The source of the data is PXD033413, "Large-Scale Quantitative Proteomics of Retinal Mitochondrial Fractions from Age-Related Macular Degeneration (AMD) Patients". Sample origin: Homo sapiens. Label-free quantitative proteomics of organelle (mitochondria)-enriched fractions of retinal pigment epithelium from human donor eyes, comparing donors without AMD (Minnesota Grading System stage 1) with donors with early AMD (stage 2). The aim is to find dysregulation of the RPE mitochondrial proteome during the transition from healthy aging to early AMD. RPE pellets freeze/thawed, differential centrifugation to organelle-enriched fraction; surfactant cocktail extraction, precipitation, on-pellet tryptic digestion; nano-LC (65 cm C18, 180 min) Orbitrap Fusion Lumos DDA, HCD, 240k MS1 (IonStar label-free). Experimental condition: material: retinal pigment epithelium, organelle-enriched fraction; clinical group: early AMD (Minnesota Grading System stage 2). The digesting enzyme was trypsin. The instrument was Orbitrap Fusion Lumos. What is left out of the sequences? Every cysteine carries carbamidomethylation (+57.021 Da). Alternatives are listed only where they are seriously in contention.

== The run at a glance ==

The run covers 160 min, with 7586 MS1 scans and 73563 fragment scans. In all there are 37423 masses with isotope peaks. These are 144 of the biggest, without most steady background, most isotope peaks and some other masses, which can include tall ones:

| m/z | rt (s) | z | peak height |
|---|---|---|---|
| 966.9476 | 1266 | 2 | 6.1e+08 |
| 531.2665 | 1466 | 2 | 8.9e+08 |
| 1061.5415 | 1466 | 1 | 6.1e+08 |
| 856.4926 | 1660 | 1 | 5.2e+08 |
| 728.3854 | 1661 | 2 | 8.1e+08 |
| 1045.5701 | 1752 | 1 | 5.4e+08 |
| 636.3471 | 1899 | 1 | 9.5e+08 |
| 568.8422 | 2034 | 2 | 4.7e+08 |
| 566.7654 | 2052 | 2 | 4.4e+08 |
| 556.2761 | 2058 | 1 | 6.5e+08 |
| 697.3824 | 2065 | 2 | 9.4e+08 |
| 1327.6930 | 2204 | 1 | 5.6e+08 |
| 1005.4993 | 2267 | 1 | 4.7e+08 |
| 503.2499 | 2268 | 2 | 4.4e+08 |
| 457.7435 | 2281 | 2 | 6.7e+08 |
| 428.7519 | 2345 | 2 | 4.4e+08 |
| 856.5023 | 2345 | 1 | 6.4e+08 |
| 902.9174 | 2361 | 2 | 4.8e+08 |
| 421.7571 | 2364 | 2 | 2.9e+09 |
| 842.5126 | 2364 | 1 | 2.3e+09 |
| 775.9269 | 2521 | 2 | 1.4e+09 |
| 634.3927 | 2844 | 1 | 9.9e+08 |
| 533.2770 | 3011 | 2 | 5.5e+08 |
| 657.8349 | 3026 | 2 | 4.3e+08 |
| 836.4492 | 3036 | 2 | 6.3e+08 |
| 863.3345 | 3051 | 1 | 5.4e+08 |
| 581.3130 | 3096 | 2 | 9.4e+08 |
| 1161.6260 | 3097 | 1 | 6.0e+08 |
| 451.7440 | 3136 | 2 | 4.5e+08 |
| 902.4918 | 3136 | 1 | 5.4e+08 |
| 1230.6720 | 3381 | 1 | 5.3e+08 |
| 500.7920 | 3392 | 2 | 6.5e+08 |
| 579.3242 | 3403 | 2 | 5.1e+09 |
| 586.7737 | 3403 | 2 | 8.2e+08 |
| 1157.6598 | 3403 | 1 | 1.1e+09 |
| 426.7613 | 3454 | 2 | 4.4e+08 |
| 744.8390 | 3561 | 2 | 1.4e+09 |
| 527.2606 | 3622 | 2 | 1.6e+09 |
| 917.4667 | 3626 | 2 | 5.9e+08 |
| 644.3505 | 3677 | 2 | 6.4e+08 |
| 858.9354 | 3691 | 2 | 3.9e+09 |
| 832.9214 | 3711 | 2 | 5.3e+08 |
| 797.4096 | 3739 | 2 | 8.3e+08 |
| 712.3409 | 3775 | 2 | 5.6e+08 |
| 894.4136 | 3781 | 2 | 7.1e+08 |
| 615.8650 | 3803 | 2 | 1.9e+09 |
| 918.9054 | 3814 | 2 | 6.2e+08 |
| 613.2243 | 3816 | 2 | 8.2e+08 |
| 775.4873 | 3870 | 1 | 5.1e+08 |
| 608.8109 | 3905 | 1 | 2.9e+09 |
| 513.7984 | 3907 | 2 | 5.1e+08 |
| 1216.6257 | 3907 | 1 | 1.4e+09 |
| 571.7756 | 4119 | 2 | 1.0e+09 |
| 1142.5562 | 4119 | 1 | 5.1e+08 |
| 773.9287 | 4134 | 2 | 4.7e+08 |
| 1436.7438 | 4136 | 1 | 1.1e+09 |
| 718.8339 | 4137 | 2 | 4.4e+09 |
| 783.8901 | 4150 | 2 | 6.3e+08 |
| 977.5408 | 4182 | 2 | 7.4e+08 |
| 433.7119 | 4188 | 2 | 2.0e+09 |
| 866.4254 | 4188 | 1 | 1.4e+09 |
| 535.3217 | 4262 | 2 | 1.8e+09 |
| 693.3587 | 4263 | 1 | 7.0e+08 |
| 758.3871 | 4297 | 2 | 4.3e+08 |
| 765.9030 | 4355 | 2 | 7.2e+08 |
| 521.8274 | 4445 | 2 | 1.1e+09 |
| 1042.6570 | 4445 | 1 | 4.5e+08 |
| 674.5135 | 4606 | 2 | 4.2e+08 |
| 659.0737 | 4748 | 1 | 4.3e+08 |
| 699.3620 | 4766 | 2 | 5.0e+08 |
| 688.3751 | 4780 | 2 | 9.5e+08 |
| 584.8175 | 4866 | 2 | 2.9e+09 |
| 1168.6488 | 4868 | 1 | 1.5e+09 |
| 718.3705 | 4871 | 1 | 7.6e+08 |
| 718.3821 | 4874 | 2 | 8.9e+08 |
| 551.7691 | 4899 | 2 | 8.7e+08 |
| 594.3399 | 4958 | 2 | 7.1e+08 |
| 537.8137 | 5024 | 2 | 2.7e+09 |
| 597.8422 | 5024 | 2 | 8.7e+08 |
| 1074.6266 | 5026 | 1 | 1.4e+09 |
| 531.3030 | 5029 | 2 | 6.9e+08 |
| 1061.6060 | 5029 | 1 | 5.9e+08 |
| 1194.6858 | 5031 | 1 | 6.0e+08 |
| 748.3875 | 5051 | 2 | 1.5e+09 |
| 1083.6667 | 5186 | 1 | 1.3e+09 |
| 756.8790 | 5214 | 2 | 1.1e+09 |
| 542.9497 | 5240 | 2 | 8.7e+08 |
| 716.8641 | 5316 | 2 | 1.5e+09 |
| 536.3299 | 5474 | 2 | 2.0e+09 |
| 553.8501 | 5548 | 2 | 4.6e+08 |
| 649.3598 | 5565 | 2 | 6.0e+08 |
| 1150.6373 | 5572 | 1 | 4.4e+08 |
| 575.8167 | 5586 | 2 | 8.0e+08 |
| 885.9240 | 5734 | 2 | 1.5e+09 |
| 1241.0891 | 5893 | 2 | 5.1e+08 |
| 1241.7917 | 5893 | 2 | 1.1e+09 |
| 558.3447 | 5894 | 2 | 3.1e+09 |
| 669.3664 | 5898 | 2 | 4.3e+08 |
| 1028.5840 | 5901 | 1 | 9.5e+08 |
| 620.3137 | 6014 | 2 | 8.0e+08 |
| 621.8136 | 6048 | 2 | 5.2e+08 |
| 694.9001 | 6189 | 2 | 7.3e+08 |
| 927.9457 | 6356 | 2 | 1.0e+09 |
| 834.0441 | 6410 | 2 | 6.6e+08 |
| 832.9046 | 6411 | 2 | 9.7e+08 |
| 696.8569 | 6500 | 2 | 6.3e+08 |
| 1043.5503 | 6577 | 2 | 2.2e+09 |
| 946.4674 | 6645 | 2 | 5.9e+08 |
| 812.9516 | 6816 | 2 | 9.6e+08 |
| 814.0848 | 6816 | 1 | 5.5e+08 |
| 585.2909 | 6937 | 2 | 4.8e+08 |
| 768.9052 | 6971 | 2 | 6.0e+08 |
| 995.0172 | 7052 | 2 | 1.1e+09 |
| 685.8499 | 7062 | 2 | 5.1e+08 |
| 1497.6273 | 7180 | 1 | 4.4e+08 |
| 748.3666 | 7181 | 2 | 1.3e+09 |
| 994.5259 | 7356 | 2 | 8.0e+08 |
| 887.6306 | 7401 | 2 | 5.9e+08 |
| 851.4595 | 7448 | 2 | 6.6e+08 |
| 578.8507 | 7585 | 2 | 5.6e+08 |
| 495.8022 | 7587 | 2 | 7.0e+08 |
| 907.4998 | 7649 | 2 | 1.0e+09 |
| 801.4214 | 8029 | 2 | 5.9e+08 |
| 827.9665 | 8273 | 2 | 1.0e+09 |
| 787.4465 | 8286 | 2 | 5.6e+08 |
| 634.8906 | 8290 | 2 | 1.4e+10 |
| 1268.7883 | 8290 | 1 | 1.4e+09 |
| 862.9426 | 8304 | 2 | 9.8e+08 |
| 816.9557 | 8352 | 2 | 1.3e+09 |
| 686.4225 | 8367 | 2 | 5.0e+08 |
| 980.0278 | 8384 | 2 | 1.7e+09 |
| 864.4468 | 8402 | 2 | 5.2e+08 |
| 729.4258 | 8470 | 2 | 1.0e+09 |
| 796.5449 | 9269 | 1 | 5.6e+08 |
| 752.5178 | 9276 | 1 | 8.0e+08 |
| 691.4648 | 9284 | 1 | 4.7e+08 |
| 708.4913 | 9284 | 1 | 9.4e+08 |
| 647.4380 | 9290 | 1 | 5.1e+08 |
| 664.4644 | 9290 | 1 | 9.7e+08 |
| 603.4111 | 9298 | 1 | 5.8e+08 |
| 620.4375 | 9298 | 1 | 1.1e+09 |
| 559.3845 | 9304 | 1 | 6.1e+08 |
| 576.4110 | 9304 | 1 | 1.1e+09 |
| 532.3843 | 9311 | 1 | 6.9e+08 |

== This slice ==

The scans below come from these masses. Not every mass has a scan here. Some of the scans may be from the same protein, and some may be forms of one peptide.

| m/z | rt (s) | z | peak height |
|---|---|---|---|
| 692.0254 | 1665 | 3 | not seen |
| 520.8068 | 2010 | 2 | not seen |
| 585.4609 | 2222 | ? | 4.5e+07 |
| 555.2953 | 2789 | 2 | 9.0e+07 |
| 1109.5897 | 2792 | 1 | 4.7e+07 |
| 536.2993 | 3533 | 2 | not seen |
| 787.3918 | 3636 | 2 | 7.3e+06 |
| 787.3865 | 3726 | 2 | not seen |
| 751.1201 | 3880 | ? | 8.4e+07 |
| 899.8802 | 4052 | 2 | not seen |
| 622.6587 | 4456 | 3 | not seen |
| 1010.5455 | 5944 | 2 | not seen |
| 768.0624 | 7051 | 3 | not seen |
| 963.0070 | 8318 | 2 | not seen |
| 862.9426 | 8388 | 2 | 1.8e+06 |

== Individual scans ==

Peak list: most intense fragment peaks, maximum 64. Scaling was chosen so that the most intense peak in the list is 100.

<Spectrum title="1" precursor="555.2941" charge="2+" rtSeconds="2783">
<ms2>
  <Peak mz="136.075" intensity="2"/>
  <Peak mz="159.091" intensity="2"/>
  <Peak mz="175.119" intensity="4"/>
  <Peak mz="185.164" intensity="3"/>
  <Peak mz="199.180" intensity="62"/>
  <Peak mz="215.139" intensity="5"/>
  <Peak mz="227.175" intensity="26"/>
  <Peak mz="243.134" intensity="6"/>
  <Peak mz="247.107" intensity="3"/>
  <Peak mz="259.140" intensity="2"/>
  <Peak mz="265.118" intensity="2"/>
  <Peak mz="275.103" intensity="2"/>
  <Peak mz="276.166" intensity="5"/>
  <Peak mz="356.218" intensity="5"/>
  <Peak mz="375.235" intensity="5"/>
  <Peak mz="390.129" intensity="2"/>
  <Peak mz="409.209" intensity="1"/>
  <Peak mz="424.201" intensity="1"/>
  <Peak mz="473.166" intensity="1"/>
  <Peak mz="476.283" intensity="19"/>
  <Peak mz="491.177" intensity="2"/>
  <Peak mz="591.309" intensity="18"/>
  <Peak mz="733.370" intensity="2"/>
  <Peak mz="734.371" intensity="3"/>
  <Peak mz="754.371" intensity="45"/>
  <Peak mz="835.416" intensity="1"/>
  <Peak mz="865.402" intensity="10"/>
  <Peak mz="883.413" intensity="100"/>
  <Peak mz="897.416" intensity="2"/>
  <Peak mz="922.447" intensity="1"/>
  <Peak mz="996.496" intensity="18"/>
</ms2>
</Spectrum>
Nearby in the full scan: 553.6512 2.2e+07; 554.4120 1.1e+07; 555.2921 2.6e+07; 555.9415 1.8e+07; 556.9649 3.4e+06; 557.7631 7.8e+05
Proposed peptide: LLEYDTVTR [99%]
From: Adipocyte plasma membrane-associated protein (APMAP, Q9HDC9)
Fragment assignments: 883.413 -> y_7; 199.180 -> a_2; 754.371 -> y_6; 227.175 -> b_2; 476.283 -> y_4; 591.309 -> y_5; 996.496 -> y_8; 865.402 -> y_7-18; 243.134 -> int LE; 356.218 -> b_3; 276.166 -> y_2; 375.235 -> y_3; 215.139 -> int LE-28; 175.119 -> y_1; 259.140 -> y_2-17; 136.075 -> imm. Y

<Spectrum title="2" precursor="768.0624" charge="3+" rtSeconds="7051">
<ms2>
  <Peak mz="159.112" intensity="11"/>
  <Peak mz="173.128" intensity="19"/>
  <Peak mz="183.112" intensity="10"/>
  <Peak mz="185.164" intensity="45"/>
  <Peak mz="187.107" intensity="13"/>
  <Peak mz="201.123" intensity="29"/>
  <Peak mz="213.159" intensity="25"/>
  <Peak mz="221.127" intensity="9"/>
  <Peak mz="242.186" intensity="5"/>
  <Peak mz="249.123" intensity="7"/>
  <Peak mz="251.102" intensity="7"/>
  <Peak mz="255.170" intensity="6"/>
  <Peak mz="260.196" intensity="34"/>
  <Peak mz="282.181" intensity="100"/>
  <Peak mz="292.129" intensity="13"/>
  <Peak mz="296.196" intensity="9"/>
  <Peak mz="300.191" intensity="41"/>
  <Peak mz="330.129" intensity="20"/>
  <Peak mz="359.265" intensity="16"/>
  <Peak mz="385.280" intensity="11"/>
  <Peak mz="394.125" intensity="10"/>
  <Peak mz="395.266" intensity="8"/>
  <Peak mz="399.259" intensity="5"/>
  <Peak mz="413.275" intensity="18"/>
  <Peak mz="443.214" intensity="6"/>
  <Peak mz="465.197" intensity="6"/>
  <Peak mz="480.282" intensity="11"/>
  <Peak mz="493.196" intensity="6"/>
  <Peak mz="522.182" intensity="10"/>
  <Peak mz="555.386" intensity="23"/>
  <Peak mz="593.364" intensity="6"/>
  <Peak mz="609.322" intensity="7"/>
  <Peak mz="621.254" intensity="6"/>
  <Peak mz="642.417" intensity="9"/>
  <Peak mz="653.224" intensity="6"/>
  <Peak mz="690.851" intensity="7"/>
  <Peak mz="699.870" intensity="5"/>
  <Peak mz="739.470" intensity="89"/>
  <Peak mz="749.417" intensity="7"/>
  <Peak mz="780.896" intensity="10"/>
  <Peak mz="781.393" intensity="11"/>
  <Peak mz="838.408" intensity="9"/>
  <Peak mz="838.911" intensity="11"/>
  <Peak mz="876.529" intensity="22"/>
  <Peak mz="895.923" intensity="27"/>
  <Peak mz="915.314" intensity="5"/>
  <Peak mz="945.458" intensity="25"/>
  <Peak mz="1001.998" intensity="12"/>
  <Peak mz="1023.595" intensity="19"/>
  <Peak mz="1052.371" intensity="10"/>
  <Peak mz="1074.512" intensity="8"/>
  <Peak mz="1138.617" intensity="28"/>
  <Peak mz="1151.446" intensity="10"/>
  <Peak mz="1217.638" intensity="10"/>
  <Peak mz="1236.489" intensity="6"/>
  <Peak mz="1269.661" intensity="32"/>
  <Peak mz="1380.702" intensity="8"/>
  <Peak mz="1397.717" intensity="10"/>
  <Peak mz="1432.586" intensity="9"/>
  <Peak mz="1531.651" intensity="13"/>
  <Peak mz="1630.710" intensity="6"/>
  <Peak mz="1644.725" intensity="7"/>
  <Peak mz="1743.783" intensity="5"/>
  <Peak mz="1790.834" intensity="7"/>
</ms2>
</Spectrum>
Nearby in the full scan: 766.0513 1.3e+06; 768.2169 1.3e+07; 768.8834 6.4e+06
Proposed peptide: LSVLVDDYQMDFHPSPVVLK [99%]
From: Mitofusin-2 (MFN2, O95140)
Fragment assignments: 282.181 -> b_3-18; 739.470 -> y_7; 185.164 -> int VL-28; 300.191 -> b_3; 260.196 -> y_2; 1269.661 -> y_11; 201.123 -> b_2; 1138.617 -> y_10; 895.923 -> y_15(2+); 945.458 -> y_16(2+); 213.159 -> int VL; 555.386 -> y_5; 876.529 -> y_8; 330.129 -> int VDD; 1023.595 -> y_9; 173.128 -> a_2; 413.275 -> b_4; 359.265 -> y_3; 187.107 -> int SV; 292.129 -> int YQ; 1001.998 -> y_17(2+); 159.112 -> int SV-28; 838.911 -> y_14(2+) 13C; 385.280 -> a_4; 480.282 -> int PSPVV; 781.393 -> y_13(2+) 13C; 183.112 -> b_2-18; 1397.717 -> y_12; 522.182 -> int DDYQ; 780.896 -> y_13(2+); 394.125 -> int DDY; 642.417 -> y_6; 296.196 -> int PVV; 838.408 -> y_14(2+); 1380.702 -> y_12-17; 395.266 -> b_4-18; 690.851 -> y_12-17(2+); 1790.834 -> y_15; 493.196 -> int VDDY; 593.364 -> int PSPVVL; 443.214 -> int LVDD; 399.259 -> int SVLV; 242.186 -> y_2-18

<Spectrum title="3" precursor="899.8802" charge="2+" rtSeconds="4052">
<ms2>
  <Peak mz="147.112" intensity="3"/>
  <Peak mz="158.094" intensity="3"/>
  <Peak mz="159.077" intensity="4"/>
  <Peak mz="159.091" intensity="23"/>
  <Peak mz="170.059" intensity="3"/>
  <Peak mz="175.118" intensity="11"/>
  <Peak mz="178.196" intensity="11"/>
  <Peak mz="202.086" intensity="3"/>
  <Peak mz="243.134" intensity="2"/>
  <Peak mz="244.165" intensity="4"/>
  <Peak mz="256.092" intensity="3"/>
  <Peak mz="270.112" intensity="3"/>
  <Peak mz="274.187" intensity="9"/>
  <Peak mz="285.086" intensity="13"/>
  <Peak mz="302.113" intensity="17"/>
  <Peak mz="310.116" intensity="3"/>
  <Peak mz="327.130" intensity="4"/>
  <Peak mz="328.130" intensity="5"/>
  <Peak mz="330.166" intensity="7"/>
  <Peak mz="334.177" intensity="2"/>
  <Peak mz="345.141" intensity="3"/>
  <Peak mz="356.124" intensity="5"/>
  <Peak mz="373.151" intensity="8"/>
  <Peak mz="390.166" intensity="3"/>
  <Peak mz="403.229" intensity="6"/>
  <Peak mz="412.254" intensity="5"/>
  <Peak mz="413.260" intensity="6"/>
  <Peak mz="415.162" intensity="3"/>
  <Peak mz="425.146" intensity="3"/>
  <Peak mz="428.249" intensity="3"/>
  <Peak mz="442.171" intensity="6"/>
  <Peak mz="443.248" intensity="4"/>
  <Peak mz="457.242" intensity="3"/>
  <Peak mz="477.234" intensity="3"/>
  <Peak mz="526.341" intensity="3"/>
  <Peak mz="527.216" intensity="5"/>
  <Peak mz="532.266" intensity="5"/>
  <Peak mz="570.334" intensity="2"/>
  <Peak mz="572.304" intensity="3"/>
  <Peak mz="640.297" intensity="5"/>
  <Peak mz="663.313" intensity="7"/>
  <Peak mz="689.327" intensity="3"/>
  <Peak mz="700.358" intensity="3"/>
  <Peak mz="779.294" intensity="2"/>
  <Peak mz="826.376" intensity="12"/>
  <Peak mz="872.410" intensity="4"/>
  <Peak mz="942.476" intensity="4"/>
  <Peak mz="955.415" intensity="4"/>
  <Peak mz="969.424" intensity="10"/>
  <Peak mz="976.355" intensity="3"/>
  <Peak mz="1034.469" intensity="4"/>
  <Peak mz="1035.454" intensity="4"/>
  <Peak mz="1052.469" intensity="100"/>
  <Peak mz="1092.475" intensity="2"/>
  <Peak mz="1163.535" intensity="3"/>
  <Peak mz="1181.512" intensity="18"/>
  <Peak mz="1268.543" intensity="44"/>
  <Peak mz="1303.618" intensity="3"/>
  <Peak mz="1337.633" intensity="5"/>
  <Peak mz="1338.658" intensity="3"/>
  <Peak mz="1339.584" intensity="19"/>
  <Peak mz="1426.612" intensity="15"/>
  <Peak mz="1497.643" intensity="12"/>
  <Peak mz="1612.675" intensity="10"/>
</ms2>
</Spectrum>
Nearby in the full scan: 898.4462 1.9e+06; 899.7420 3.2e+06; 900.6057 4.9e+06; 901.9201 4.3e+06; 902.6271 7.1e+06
Proposed peptide: WDASASEPEYMEEVR [99%]
From: Mitofusin-2 (MFN2, O95140)
Fragment assignments: 1052.469 -> y_8; 1268.543 -> y_10; 159.091 -> imm. W; 1339.584 -> y_11; 1181.512 -> y_9; 302.113 -> b_2; 1426.612 -> y_12; 826.376 -> y_6; 1497.643 -> y_13; 175.118 -> y_1; 1612.675 -> y_14; 274.187 -> y_2; 373.151 -> b_3; 663.313 -> y_5; 442.171 -> b_4-18; 403.229 -> y_3; 532.266 -> y_4; 159.077 -> int AS; 955.415 -> y_7; 390.166 -> int PEY; 345.141 -> int DASA; 158.094 -> y_1-17; 779.294 -> int PEYMEE

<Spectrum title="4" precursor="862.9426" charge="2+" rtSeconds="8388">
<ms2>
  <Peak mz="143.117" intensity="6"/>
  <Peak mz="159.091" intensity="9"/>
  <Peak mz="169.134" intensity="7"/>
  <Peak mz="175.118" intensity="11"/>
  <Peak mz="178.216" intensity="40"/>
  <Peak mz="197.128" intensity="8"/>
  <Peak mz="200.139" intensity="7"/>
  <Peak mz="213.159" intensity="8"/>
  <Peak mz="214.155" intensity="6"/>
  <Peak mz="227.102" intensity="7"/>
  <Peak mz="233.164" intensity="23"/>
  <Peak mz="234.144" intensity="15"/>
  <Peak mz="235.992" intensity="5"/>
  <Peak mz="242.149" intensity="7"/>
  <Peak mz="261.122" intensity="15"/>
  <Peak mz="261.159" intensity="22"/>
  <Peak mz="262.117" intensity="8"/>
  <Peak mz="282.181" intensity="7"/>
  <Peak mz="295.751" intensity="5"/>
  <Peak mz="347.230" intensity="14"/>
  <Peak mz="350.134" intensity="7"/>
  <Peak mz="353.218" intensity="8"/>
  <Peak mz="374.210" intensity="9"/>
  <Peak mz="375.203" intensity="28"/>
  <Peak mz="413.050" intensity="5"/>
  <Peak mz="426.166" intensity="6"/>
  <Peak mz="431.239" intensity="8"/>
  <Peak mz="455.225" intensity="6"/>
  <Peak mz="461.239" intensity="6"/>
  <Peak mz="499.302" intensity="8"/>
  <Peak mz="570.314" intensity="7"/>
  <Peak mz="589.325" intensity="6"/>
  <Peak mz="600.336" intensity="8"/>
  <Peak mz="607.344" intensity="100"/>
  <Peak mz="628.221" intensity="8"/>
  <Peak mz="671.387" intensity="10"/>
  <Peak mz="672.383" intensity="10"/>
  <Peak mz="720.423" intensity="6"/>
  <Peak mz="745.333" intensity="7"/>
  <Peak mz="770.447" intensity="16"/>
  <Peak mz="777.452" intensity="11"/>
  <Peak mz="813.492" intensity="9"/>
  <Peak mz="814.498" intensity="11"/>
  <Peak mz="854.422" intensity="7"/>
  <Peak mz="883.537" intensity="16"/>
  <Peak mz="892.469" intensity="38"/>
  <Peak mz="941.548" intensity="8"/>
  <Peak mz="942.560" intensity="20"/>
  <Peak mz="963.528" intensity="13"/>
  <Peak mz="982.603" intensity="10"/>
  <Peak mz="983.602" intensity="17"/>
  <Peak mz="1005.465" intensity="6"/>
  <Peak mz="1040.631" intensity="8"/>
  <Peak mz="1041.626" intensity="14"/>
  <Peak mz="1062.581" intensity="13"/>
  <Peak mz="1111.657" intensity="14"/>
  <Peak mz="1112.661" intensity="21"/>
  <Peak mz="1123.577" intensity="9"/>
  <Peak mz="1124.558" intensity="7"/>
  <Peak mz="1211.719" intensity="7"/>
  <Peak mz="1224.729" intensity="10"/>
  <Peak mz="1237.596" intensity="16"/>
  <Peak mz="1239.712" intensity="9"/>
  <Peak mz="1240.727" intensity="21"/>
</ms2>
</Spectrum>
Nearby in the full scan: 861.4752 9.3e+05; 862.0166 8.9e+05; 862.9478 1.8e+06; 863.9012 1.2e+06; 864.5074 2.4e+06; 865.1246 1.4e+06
Proposed peptide: IFNLNCWGIPYLSK [99%]
From: Sphingomyelin phosphodiesterase 2 (SMPD2, O60906)
Fragment assignments: 607.344 -> y_5; 375.203 -> b_3; 233.164 -> a_2; 261.159 -> b_2; 1237.596 -> y_10; 234.144 -> y_2; 347.230 -> y_3; 963.528 -> y_8; 777.452 -> y_7; 374.210 -> int IPY; 159.091 -> imm. W; 745.333 -> b_6-17; 854.422 -> p-17(2+); 720.423 -> y_6; 1005.465 -> b_8; 589.325 -> y_5-18; 461.239 -> int PYLS

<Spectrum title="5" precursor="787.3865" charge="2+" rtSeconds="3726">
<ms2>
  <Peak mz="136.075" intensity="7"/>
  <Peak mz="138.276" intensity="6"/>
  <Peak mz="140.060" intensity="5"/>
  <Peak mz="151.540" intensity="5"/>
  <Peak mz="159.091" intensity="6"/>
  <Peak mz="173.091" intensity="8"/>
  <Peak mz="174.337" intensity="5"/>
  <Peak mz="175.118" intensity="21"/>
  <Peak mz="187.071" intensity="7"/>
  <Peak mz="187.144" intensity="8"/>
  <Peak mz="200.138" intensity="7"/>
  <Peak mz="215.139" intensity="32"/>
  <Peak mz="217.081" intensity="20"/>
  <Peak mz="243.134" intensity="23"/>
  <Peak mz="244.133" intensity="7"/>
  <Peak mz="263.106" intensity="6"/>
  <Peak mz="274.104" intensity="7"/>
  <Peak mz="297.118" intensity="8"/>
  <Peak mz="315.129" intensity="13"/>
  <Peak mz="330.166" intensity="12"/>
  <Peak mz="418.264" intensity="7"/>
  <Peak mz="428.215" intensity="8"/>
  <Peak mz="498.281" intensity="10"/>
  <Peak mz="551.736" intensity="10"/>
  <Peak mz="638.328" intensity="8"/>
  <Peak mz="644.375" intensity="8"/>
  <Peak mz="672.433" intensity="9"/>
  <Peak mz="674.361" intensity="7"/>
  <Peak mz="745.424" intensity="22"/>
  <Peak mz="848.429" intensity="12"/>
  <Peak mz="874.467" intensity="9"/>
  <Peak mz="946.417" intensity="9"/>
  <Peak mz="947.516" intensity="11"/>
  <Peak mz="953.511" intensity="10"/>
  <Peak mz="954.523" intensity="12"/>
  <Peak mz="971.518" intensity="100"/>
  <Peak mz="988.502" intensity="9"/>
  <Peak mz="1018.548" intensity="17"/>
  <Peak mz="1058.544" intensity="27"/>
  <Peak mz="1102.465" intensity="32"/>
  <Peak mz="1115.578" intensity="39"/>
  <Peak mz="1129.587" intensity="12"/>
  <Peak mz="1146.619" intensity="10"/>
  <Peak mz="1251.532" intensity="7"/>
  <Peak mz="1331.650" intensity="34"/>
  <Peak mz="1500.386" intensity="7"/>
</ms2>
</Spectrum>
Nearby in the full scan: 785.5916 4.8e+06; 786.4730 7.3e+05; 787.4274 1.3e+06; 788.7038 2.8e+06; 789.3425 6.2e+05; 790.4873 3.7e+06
Proposed peptide: LESEGSPETLT(fo)NLR [80%]
From: Very-long-chain (3R)-3-hydroxyacyl-CoA dehydratase 3 (HACD3, Q9P035), if the peptide is right
Fragment assignments: 971.518 -> y_8; 1115.578 -> y_10; 1331.650 -> y_12; 215.139 -> a_2; 1058.544 -> y_9; 243.134 -> b_2; 745.424 -> y_6; 175.118 -> y_1; 217.081 -> int ES; 330.166 -> b_3; 953.511 -> y_8-18; 874.467 -> y_7; 644.375 -> y_5; 274.104 -> int SEG; 187.071 -> int EG

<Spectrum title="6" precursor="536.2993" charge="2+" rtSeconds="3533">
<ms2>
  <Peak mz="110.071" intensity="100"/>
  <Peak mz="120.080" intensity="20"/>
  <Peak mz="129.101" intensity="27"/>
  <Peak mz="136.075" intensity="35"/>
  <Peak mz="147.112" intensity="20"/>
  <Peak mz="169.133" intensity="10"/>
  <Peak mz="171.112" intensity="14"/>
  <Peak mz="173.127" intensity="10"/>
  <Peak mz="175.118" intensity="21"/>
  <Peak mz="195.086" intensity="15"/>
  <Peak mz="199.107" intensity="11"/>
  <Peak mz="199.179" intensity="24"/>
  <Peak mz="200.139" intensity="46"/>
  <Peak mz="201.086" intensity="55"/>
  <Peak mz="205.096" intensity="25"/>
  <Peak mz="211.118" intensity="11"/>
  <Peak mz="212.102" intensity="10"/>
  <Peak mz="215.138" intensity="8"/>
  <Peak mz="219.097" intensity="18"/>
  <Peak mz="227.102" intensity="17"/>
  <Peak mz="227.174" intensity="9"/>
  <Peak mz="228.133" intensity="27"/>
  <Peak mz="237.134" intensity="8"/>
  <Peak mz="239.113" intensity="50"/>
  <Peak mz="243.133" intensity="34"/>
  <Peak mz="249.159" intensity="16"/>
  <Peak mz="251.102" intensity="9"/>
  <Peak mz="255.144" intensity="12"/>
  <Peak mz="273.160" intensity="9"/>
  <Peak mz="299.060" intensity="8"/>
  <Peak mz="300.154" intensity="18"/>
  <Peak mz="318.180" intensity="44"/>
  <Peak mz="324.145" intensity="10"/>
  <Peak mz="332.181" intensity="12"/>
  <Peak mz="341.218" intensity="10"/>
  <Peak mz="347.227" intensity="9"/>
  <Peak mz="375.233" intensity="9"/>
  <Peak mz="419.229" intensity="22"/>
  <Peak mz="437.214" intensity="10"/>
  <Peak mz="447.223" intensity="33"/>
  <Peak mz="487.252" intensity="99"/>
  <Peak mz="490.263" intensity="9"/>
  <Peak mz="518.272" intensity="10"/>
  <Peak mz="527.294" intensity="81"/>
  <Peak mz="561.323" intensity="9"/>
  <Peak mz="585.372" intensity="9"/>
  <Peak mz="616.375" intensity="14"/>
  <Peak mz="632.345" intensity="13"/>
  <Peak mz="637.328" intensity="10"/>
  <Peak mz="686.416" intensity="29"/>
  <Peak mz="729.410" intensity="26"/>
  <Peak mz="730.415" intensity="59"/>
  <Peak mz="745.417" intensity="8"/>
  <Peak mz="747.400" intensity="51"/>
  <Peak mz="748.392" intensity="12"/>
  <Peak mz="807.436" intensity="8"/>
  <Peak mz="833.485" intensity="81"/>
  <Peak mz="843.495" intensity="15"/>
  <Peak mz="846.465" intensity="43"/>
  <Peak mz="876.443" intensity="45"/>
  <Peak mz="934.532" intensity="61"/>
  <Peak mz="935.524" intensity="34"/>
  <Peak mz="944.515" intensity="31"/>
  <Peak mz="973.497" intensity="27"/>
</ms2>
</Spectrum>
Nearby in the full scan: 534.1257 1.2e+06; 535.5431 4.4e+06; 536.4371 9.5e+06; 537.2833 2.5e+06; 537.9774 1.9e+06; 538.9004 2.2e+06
Proposed peptide: HTFTLSLPR [99%]
From: Macrophage colony-stimulating factor 1 receptor (CSF1R, P07333)
Fragment assignments: 110.071 -> imm. H; 833.485 -> y_7; 527.294 -> p-18(2+); 934.532 -> y_8; 239.113 -> b_2; 686.416 -> y_6; 228.133 -> y_4-17(2+); 175.118 -> y_1; 120.080 -> imm. F; 255.144 -> y_2-17; 211.118 -> a_2; 585.372 -> y_5
Further peaks fit a co-eluting peptide: VPEWVDTVK (2+, m/z 536.79): 147.112 -> y_1; 347.227 -> y_3; 561.323 -> y_5; 747.400 -> y_6; 876.443 -> y_7; 973.497 -> y_8

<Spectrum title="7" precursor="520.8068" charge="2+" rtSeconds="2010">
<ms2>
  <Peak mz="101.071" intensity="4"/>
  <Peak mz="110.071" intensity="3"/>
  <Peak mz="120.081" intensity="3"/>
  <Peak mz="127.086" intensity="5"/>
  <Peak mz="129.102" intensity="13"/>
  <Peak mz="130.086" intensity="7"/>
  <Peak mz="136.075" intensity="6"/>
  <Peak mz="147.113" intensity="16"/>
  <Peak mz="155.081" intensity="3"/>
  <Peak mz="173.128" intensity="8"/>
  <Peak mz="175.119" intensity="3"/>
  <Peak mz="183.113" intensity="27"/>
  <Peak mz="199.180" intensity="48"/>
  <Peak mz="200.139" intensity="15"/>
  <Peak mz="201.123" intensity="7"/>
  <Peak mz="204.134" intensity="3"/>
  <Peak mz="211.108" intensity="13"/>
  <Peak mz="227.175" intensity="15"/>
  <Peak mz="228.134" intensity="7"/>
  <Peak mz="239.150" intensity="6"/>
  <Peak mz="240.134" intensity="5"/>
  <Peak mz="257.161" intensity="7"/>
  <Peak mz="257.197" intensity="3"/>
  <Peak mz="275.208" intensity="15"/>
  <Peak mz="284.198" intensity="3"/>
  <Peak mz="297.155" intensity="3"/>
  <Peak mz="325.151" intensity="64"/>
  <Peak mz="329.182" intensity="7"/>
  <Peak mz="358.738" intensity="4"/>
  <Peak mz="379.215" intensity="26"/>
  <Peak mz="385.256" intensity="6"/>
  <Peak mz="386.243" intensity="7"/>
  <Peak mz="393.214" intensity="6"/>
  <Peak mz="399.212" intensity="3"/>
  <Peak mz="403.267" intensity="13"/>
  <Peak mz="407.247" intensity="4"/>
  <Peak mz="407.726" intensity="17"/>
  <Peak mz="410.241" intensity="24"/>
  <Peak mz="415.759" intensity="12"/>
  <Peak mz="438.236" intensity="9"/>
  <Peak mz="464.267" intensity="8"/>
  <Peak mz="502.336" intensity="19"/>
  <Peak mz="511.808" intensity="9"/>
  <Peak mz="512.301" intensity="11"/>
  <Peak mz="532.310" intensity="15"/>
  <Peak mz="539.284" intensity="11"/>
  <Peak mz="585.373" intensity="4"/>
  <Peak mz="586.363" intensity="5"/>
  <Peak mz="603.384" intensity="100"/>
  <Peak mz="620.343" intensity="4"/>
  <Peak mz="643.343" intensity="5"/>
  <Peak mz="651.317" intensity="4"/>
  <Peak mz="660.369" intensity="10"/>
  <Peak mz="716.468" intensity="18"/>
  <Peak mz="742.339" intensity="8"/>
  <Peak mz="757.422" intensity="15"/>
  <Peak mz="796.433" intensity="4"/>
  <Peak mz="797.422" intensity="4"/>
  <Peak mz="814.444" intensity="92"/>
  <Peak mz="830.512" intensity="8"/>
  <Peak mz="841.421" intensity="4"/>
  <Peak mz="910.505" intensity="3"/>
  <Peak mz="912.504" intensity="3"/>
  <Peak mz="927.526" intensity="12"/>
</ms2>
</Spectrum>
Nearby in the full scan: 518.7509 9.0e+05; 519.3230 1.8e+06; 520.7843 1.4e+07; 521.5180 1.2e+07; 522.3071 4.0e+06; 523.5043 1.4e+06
Proposed peptide: Q(-nh3)VNITVQKK [65%] / QVN(-nh3)ITVQKK [5%]
The peaks do not settle the modification site.
From: Very-long-chain (3R)-3-hydroxyacyl-CoA dehydratase 3 (HACD3, Q9P035), if the peptide is right
Fragment assignments for the leading candidate: 603.384 -> y_5; 325.151 -> b_3; 183.113 -> a_2; 410.241 -> a_4; 502.336 -> y_4; 716.468 -> y_6; 147.113 -> y_1; 275.208 -> y_2; 200.139 -> int NI-28; 129.102 -> y_1-18; 211.108 -> b_2; 403.267 -> y_3; 415.759 -> y_7(2+); 539.284 -> b_5; 512.301 -> p-17(2+); 438.236 -> b_4; 511.808 -> p-18(2+); 173.128 -> int TV-28; 830.512 -> y_7; 201.123 -> int TV; 386.243 -> y_3-17; 130.086 -> y_1-17; 329.182 -> int NIT; 257.161 -> int QK; 228.134 -> int NI; 385.256 -> y_3-18; 586.363 -> y_5-17; 620.343 -> b_6-18; 358.738 -> y_6(2+); 101.071 -> imm. Q; 585.373 -> y_5-18; 407.247 -> y_7-17(2+); 297.155 -> a_3; 257.197 -> y_2-18

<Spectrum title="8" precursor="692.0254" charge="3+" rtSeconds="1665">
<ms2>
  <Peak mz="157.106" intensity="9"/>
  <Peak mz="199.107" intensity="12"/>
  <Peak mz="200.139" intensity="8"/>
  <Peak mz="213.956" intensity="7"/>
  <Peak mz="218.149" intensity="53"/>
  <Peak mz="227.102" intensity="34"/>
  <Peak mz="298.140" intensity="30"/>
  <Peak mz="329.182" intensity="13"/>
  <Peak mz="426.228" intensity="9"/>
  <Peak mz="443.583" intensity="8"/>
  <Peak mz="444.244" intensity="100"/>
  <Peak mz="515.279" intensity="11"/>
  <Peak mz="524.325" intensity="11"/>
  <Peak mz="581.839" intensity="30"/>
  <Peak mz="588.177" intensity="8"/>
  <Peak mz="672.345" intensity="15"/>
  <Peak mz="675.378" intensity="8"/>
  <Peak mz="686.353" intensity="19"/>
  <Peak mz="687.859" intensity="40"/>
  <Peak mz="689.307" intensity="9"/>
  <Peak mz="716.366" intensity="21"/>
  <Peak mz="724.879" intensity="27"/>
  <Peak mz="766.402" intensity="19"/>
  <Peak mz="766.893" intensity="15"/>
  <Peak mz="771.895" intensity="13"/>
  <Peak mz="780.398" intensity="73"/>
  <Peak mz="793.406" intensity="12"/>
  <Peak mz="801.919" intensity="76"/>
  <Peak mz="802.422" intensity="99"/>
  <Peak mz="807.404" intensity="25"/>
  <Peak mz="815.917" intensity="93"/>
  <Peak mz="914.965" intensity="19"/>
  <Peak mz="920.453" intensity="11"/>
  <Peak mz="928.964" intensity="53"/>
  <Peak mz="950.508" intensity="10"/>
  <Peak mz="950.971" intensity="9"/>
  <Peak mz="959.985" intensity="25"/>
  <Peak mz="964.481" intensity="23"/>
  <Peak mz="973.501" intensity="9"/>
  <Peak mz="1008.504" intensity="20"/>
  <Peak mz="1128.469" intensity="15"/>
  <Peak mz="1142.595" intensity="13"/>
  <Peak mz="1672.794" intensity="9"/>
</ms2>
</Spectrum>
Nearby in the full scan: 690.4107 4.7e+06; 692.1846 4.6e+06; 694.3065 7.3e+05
Proposed peptide: RPLRPQVVTDD(-h2o)DGQAPEAK [45%] / RPLRPQVVTDDD(-h2o)GQAPEAK [45%]
The peaks do not settle the modification site.
From: Adipocyte plasma membrane-associated protein (APMAP, Q9HDC9)
Fragment assignments for the leading candidate: 444.244 -> y_4; 815.917 -> b_15(2+); 780.398 -> b_14(2+); 928.964 -> b_17(2+); 218.149 -> y_2; 687.859 -> b_12(2+); 227.102 -> int PE; 298.140 -> int APE; 581.839 -> b_10(2+); 807.404 -> b_15-17(2+); 964.481 -> b_18(2+); 716.366 -> b_13(2+); 686.353 -> p-17(3+); 1128.469 -> y_11; 329.182 -> y_3-18; 771.895 -> b_14-17(2+); 199.107 -> int PE-28; 515.279 -> y_5; 524.325 -> b_9(2+); 920.453 -> b_17-17(2+); 426.228 -> y_4-18; 950.971 -> y_18-17(2+); 200.139 -> y_2-18

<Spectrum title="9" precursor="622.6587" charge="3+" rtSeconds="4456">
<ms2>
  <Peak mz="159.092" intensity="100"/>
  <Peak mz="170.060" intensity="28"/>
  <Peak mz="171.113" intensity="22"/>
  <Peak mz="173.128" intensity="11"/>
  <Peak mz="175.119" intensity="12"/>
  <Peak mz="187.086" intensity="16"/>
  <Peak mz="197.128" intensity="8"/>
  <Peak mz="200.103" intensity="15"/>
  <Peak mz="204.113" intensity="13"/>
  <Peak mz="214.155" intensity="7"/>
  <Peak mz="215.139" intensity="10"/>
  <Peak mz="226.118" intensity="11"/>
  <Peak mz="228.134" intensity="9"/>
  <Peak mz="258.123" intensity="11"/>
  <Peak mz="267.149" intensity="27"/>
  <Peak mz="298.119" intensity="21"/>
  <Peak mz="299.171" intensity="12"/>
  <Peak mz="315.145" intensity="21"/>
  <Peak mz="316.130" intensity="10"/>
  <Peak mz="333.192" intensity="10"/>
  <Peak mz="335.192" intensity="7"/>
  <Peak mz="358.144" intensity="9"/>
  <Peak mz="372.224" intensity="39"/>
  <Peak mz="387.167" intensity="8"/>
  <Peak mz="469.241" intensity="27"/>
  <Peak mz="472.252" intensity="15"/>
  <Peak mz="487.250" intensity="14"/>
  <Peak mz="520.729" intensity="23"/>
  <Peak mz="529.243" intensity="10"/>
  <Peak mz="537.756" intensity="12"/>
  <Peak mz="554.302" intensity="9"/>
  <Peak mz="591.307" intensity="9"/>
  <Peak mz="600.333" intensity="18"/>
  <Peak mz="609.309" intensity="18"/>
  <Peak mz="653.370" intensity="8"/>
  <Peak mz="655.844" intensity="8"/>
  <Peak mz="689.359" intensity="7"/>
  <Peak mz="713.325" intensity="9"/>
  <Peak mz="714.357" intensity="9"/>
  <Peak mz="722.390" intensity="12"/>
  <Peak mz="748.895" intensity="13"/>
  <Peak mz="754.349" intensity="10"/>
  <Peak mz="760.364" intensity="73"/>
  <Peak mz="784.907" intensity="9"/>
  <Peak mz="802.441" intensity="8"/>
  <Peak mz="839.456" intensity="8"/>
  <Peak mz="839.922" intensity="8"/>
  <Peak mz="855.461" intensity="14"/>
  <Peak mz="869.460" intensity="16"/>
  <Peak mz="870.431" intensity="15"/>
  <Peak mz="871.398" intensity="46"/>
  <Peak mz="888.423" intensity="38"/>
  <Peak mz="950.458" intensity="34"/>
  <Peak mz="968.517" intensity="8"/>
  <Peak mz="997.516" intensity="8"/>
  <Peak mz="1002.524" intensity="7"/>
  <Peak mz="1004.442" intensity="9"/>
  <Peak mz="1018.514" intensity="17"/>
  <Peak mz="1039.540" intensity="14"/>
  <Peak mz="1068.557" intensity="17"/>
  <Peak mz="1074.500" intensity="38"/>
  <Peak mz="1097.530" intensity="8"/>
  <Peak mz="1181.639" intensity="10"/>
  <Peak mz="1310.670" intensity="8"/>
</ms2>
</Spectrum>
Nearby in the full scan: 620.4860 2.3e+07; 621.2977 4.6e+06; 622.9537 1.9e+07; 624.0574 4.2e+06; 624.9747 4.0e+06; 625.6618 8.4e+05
Proposed peptide: VAQAWELAQFIHHTSK [99%]
From: Sphingomyelin phosphodiesterase 2 (SMPD2, O60906)
Fragment assignments: 159.092 -> y_3-18(2+); 171.113 -> b_2; 609.309 -> y_5; 1068.557 -> y_9; 869.460 -> b_8; 472.252 -> y_4; 748.895 -> y_12(2+); 722.390 -> y_6; 299.171 -> b_3; 1181.639 -> y_10; 591.307 -> y_5-18; 997.516 -> b_9; 655.844 -> y_11(2+); 1310.670 -> y_11; 387.167 -> int AWE; 839.922 -> y_14-17(2+); 335.192 -> y_3; 689.359 -> b_12-17(2+)

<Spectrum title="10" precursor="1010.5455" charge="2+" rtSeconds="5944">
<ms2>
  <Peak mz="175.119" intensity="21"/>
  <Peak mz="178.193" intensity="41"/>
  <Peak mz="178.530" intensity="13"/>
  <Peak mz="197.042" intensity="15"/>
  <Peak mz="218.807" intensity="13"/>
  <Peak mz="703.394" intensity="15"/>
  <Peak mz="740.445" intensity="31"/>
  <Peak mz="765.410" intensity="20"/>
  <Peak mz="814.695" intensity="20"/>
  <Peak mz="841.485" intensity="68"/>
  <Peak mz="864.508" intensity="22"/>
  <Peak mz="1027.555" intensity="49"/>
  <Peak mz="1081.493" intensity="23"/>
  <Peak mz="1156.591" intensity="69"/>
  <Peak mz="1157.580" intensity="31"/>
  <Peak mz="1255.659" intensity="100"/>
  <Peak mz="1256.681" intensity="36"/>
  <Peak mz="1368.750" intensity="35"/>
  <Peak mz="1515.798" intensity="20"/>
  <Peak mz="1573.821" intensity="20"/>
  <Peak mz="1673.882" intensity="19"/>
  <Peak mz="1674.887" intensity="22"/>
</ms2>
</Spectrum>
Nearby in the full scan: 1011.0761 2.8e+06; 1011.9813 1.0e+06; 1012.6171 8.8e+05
Proposed peptide: KAFTGFIVEADTPGIQIGR [99%]
From: Medium-chain specific acyl-CoA dehydrogenase, mitochondrial (ACADM, P11310)
Fragment assignments: 1255.659 -> y_12; 1156.591 -> y_11; 841.485 -> y_8; 1027.555 -> y_10; 1368.750 -> y_13; 740.445 -> y_7; 1674.887 -> y_16 13C; 864.508 -> b_8; 175.119 -> y_1; 1515.798 -> y_14; 765.410 -> b_15-18(2+); 1673.882 -> y_16

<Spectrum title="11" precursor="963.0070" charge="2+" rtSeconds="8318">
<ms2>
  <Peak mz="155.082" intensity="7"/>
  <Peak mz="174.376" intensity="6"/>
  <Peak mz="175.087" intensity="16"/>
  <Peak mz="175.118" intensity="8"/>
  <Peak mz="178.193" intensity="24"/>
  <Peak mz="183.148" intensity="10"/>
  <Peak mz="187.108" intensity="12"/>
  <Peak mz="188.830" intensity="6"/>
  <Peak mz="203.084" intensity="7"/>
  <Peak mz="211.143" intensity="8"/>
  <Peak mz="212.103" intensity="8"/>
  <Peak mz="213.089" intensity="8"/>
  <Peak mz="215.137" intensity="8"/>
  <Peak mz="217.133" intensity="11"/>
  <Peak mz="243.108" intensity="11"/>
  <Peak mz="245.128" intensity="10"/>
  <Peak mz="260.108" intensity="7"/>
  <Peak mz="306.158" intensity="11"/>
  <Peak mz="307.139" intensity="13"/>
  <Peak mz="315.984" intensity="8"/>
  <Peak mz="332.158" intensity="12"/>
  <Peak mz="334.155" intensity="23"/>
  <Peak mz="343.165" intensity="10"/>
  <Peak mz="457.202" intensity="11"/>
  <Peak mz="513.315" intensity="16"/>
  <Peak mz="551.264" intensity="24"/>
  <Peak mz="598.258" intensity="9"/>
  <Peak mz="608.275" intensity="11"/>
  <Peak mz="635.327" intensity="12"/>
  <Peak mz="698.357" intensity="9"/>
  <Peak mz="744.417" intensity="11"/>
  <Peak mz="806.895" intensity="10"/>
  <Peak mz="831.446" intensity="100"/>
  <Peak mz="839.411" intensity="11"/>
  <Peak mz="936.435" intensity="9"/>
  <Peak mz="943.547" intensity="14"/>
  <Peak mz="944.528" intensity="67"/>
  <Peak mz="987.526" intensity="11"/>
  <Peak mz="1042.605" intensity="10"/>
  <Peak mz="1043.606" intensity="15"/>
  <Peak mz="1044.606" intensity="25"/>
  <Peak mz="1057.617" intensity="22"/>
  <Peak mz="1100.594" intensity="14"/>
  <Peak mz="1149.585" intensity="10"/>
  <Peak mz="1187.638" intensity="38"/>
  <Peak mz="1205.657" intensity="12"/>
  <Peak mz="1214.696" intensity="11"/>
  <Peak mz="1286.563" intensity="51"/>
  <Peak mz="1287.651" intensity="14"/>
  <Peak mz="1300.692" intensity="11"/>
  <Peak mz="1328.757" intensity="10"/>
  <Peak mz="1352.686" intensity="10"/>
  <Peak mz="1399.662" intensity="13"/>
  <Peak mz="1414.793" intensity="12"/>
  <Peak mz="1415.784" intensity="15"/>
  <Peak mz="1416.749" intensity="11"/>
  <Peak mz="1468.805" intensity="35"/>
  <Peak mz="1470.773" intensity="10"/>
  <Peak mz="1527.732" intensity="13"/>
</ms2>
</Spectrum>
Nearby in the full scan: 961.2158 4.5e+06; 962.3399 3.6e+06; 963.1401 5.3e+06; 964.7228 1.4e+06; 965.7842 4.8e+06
Proposed peptide: DVQNPAISITENVLHFK [85%]
From: Very-long-chain (3R)-3-hydroxyacyl-CoA dehydratase 3 (HACD3, Q9P035)
Fragment assignments: 1187.638 -> y_10; 1468.805 -> y_13; 1100.594 -> y_9; 187.108 -> a_2; 987.526 -> y_8; 608.275 -> b_6-17; 457.202 -> b_4; 343.165 -> b_3

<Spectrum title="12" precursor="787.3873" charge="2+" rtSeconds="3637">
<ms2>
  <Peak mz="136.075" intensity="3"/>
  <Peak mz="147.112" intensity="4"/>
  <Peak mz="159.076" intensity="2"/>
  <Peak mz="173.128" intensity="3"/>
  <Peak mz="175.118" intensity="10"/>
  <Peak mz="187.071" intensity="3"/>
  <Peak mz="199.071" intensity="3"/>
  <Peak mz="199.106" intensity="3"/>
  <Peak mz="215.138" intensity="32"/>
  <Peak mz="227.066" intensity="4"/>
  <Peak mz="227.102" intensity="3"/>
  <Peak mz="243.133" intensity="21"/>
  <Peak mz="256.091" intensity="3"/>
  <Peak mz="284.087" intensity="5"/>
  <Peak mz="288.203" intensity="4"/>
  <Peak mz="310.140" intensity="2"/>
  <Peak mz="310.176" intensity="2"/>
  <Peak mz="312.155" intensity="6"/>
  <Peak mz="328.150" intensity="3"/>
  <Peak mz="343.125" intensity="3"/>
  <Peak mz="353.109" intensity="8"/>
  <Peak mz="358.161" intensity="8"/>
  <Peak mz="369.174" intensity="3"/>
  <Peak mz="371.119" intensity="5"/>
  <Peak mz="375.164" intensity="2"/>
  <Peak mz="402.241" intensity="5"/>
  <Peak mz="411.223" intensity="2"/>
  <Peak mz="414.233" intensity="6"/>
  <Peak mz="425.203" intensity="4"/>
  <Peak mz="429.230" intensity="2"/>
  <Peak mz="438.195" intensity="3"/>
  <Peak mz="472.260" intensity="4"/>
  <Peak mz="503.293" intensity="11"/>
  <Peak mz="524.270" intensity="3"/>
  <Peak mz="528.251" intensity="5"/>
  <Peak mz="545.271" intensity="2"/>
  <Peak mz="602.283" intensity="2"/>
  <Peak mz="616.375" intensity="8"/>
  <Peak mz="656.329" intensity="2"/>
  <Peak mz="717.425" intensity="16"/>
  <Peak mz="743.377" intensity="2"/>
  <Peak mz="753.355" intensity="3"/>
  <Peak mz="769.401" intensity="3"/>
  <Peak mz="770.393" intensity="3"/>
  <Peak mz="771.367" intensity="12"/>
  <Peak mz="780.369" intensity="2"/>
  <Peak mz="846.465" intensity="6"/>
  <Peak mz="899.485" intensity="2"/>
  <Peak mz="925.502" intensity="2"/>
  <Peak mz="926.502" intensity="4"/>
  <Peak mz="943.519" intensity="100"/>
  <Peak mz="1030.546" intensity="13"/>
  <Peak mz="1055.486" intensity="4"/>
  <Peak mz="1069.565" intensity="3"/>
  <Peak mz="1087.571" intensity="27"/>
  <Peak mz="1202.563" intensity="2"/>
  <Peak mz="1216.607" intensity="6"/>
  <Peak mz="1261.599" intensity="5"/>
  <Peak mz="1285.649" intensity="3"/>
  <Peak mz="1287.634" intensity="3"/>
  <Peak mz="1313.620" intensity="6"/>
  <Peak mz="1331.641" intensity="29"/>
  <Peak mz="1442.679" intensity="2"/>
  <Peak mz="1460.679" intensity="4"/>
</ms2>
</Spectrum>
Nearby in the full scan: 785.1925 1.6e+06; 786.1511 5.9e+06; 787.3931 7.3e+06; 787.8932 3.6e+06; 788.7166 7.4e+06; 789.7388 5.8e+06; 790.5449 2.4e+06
Proposed peptide: LES(fo)EGSPETLTNLR [90%]
From: Very-long-chain (3R)-3-hydroxyacyl-CoA dehydratase 3 (HACD3, Q9P035)
Fragment assignments: 943.519 -> y_8; 215.138 -> a_2; 1331.641 -> y_12; 1087.571 -> y_10; 243.133 -> b_2; 717.425 -> y_6; 1030.546 -> y_9; 503.293 -> y_4; 175.118 -> y_1; 616.375 -> y_5; 358.161 -> b_3; 1313.620 -> y_12-18; 1216.607 -> y_11; 846.465 -> y_7; 402.241 -> y_3; 926.502 -> y_8-17; 472.260 -> y_8(2+); 288.203 -> y_2; 1460.679 -> y_13; 227.102 -> int PE; 1069.565 -> y_10-18; 199.106 -> int PE-28; 187.071 -> int EG; 328.150 -> int PET; 925.502 -> y_8-18; 310.140 -> int PET-18; 159.076 -> int EG-28; 1442.679 -> y_13-18

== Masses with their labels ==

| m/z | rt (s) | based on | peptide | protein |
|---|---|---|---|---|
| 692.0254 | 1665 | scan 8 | RPLRPQVVTDD(-h2o)DGQAPEAK (site uncertain) | APMAP |
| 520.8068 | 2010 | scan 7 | Q(-nh3)VNITVQKK (uncertain) | HACD3, if the peptide is right |
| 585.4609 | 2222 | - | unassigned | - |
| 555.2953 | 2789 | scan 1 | LLEYDTVTR | APMAP |
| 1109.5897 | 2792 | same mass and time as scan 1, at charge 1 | LLEYDTVTR | APMAP |
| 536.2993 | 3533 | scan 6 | HTFTLSLPR | CSF1R |
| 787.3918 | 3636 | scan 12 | LES(fo)EGSPETLTNLR | HACD3 |
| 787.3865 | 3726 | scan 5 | LESEGSPETLT(fo)NLR (uncertain) | HACD3, if the peptide is right |
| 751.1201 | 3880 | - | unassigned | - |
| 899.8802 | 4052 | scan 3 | WDASASEPEYMEEVR | MFN2 |
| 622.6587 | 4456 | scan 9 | VAQAWELAQFIHHTSK | SMPD2 |
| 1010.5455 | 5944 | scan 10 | KAFTGFIVEADTPGIQIGR | ACADM |
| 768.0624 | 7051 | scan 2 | LSVLVDDYQMDFHPSPVVLK | MFN2 |
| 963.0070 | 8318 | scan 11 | DVQNPAISITENVLHFK | HACD3 |
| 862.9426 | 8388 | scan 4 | IFNLNCWGIPYLSK | SMPD2 |

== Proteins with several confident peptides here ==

- Scans 1 and 8: 2 peptides of Adipocyte plasma membrane-associated protein (APMAP, Q9HDC9). These scans cover residues 11-29 and 239-247 of its 416 residues.
- Scans 2 and 3: 2 peptides of Mitofusin-2 (MFN2, O95140). These scans cover residues 260-274 and 441-460 of its 757 residues.
- Scans 4 and 9: 2 peptides of Sphingomyelin phosphodiesterase 2 (SMPD2, O60906). These scans cover residues 11-24 and 153-168 of its 423 residues.
- Scans 11 and 12: 2 peptides of Very-long-chain (3R)-3-hydroxyacyl-CoA dehydratase 3 (HACD3, Q9P035). These scans cover residues 27-43 and 133-146 of its 362 residues. Scans 5 and 7 may belong here too.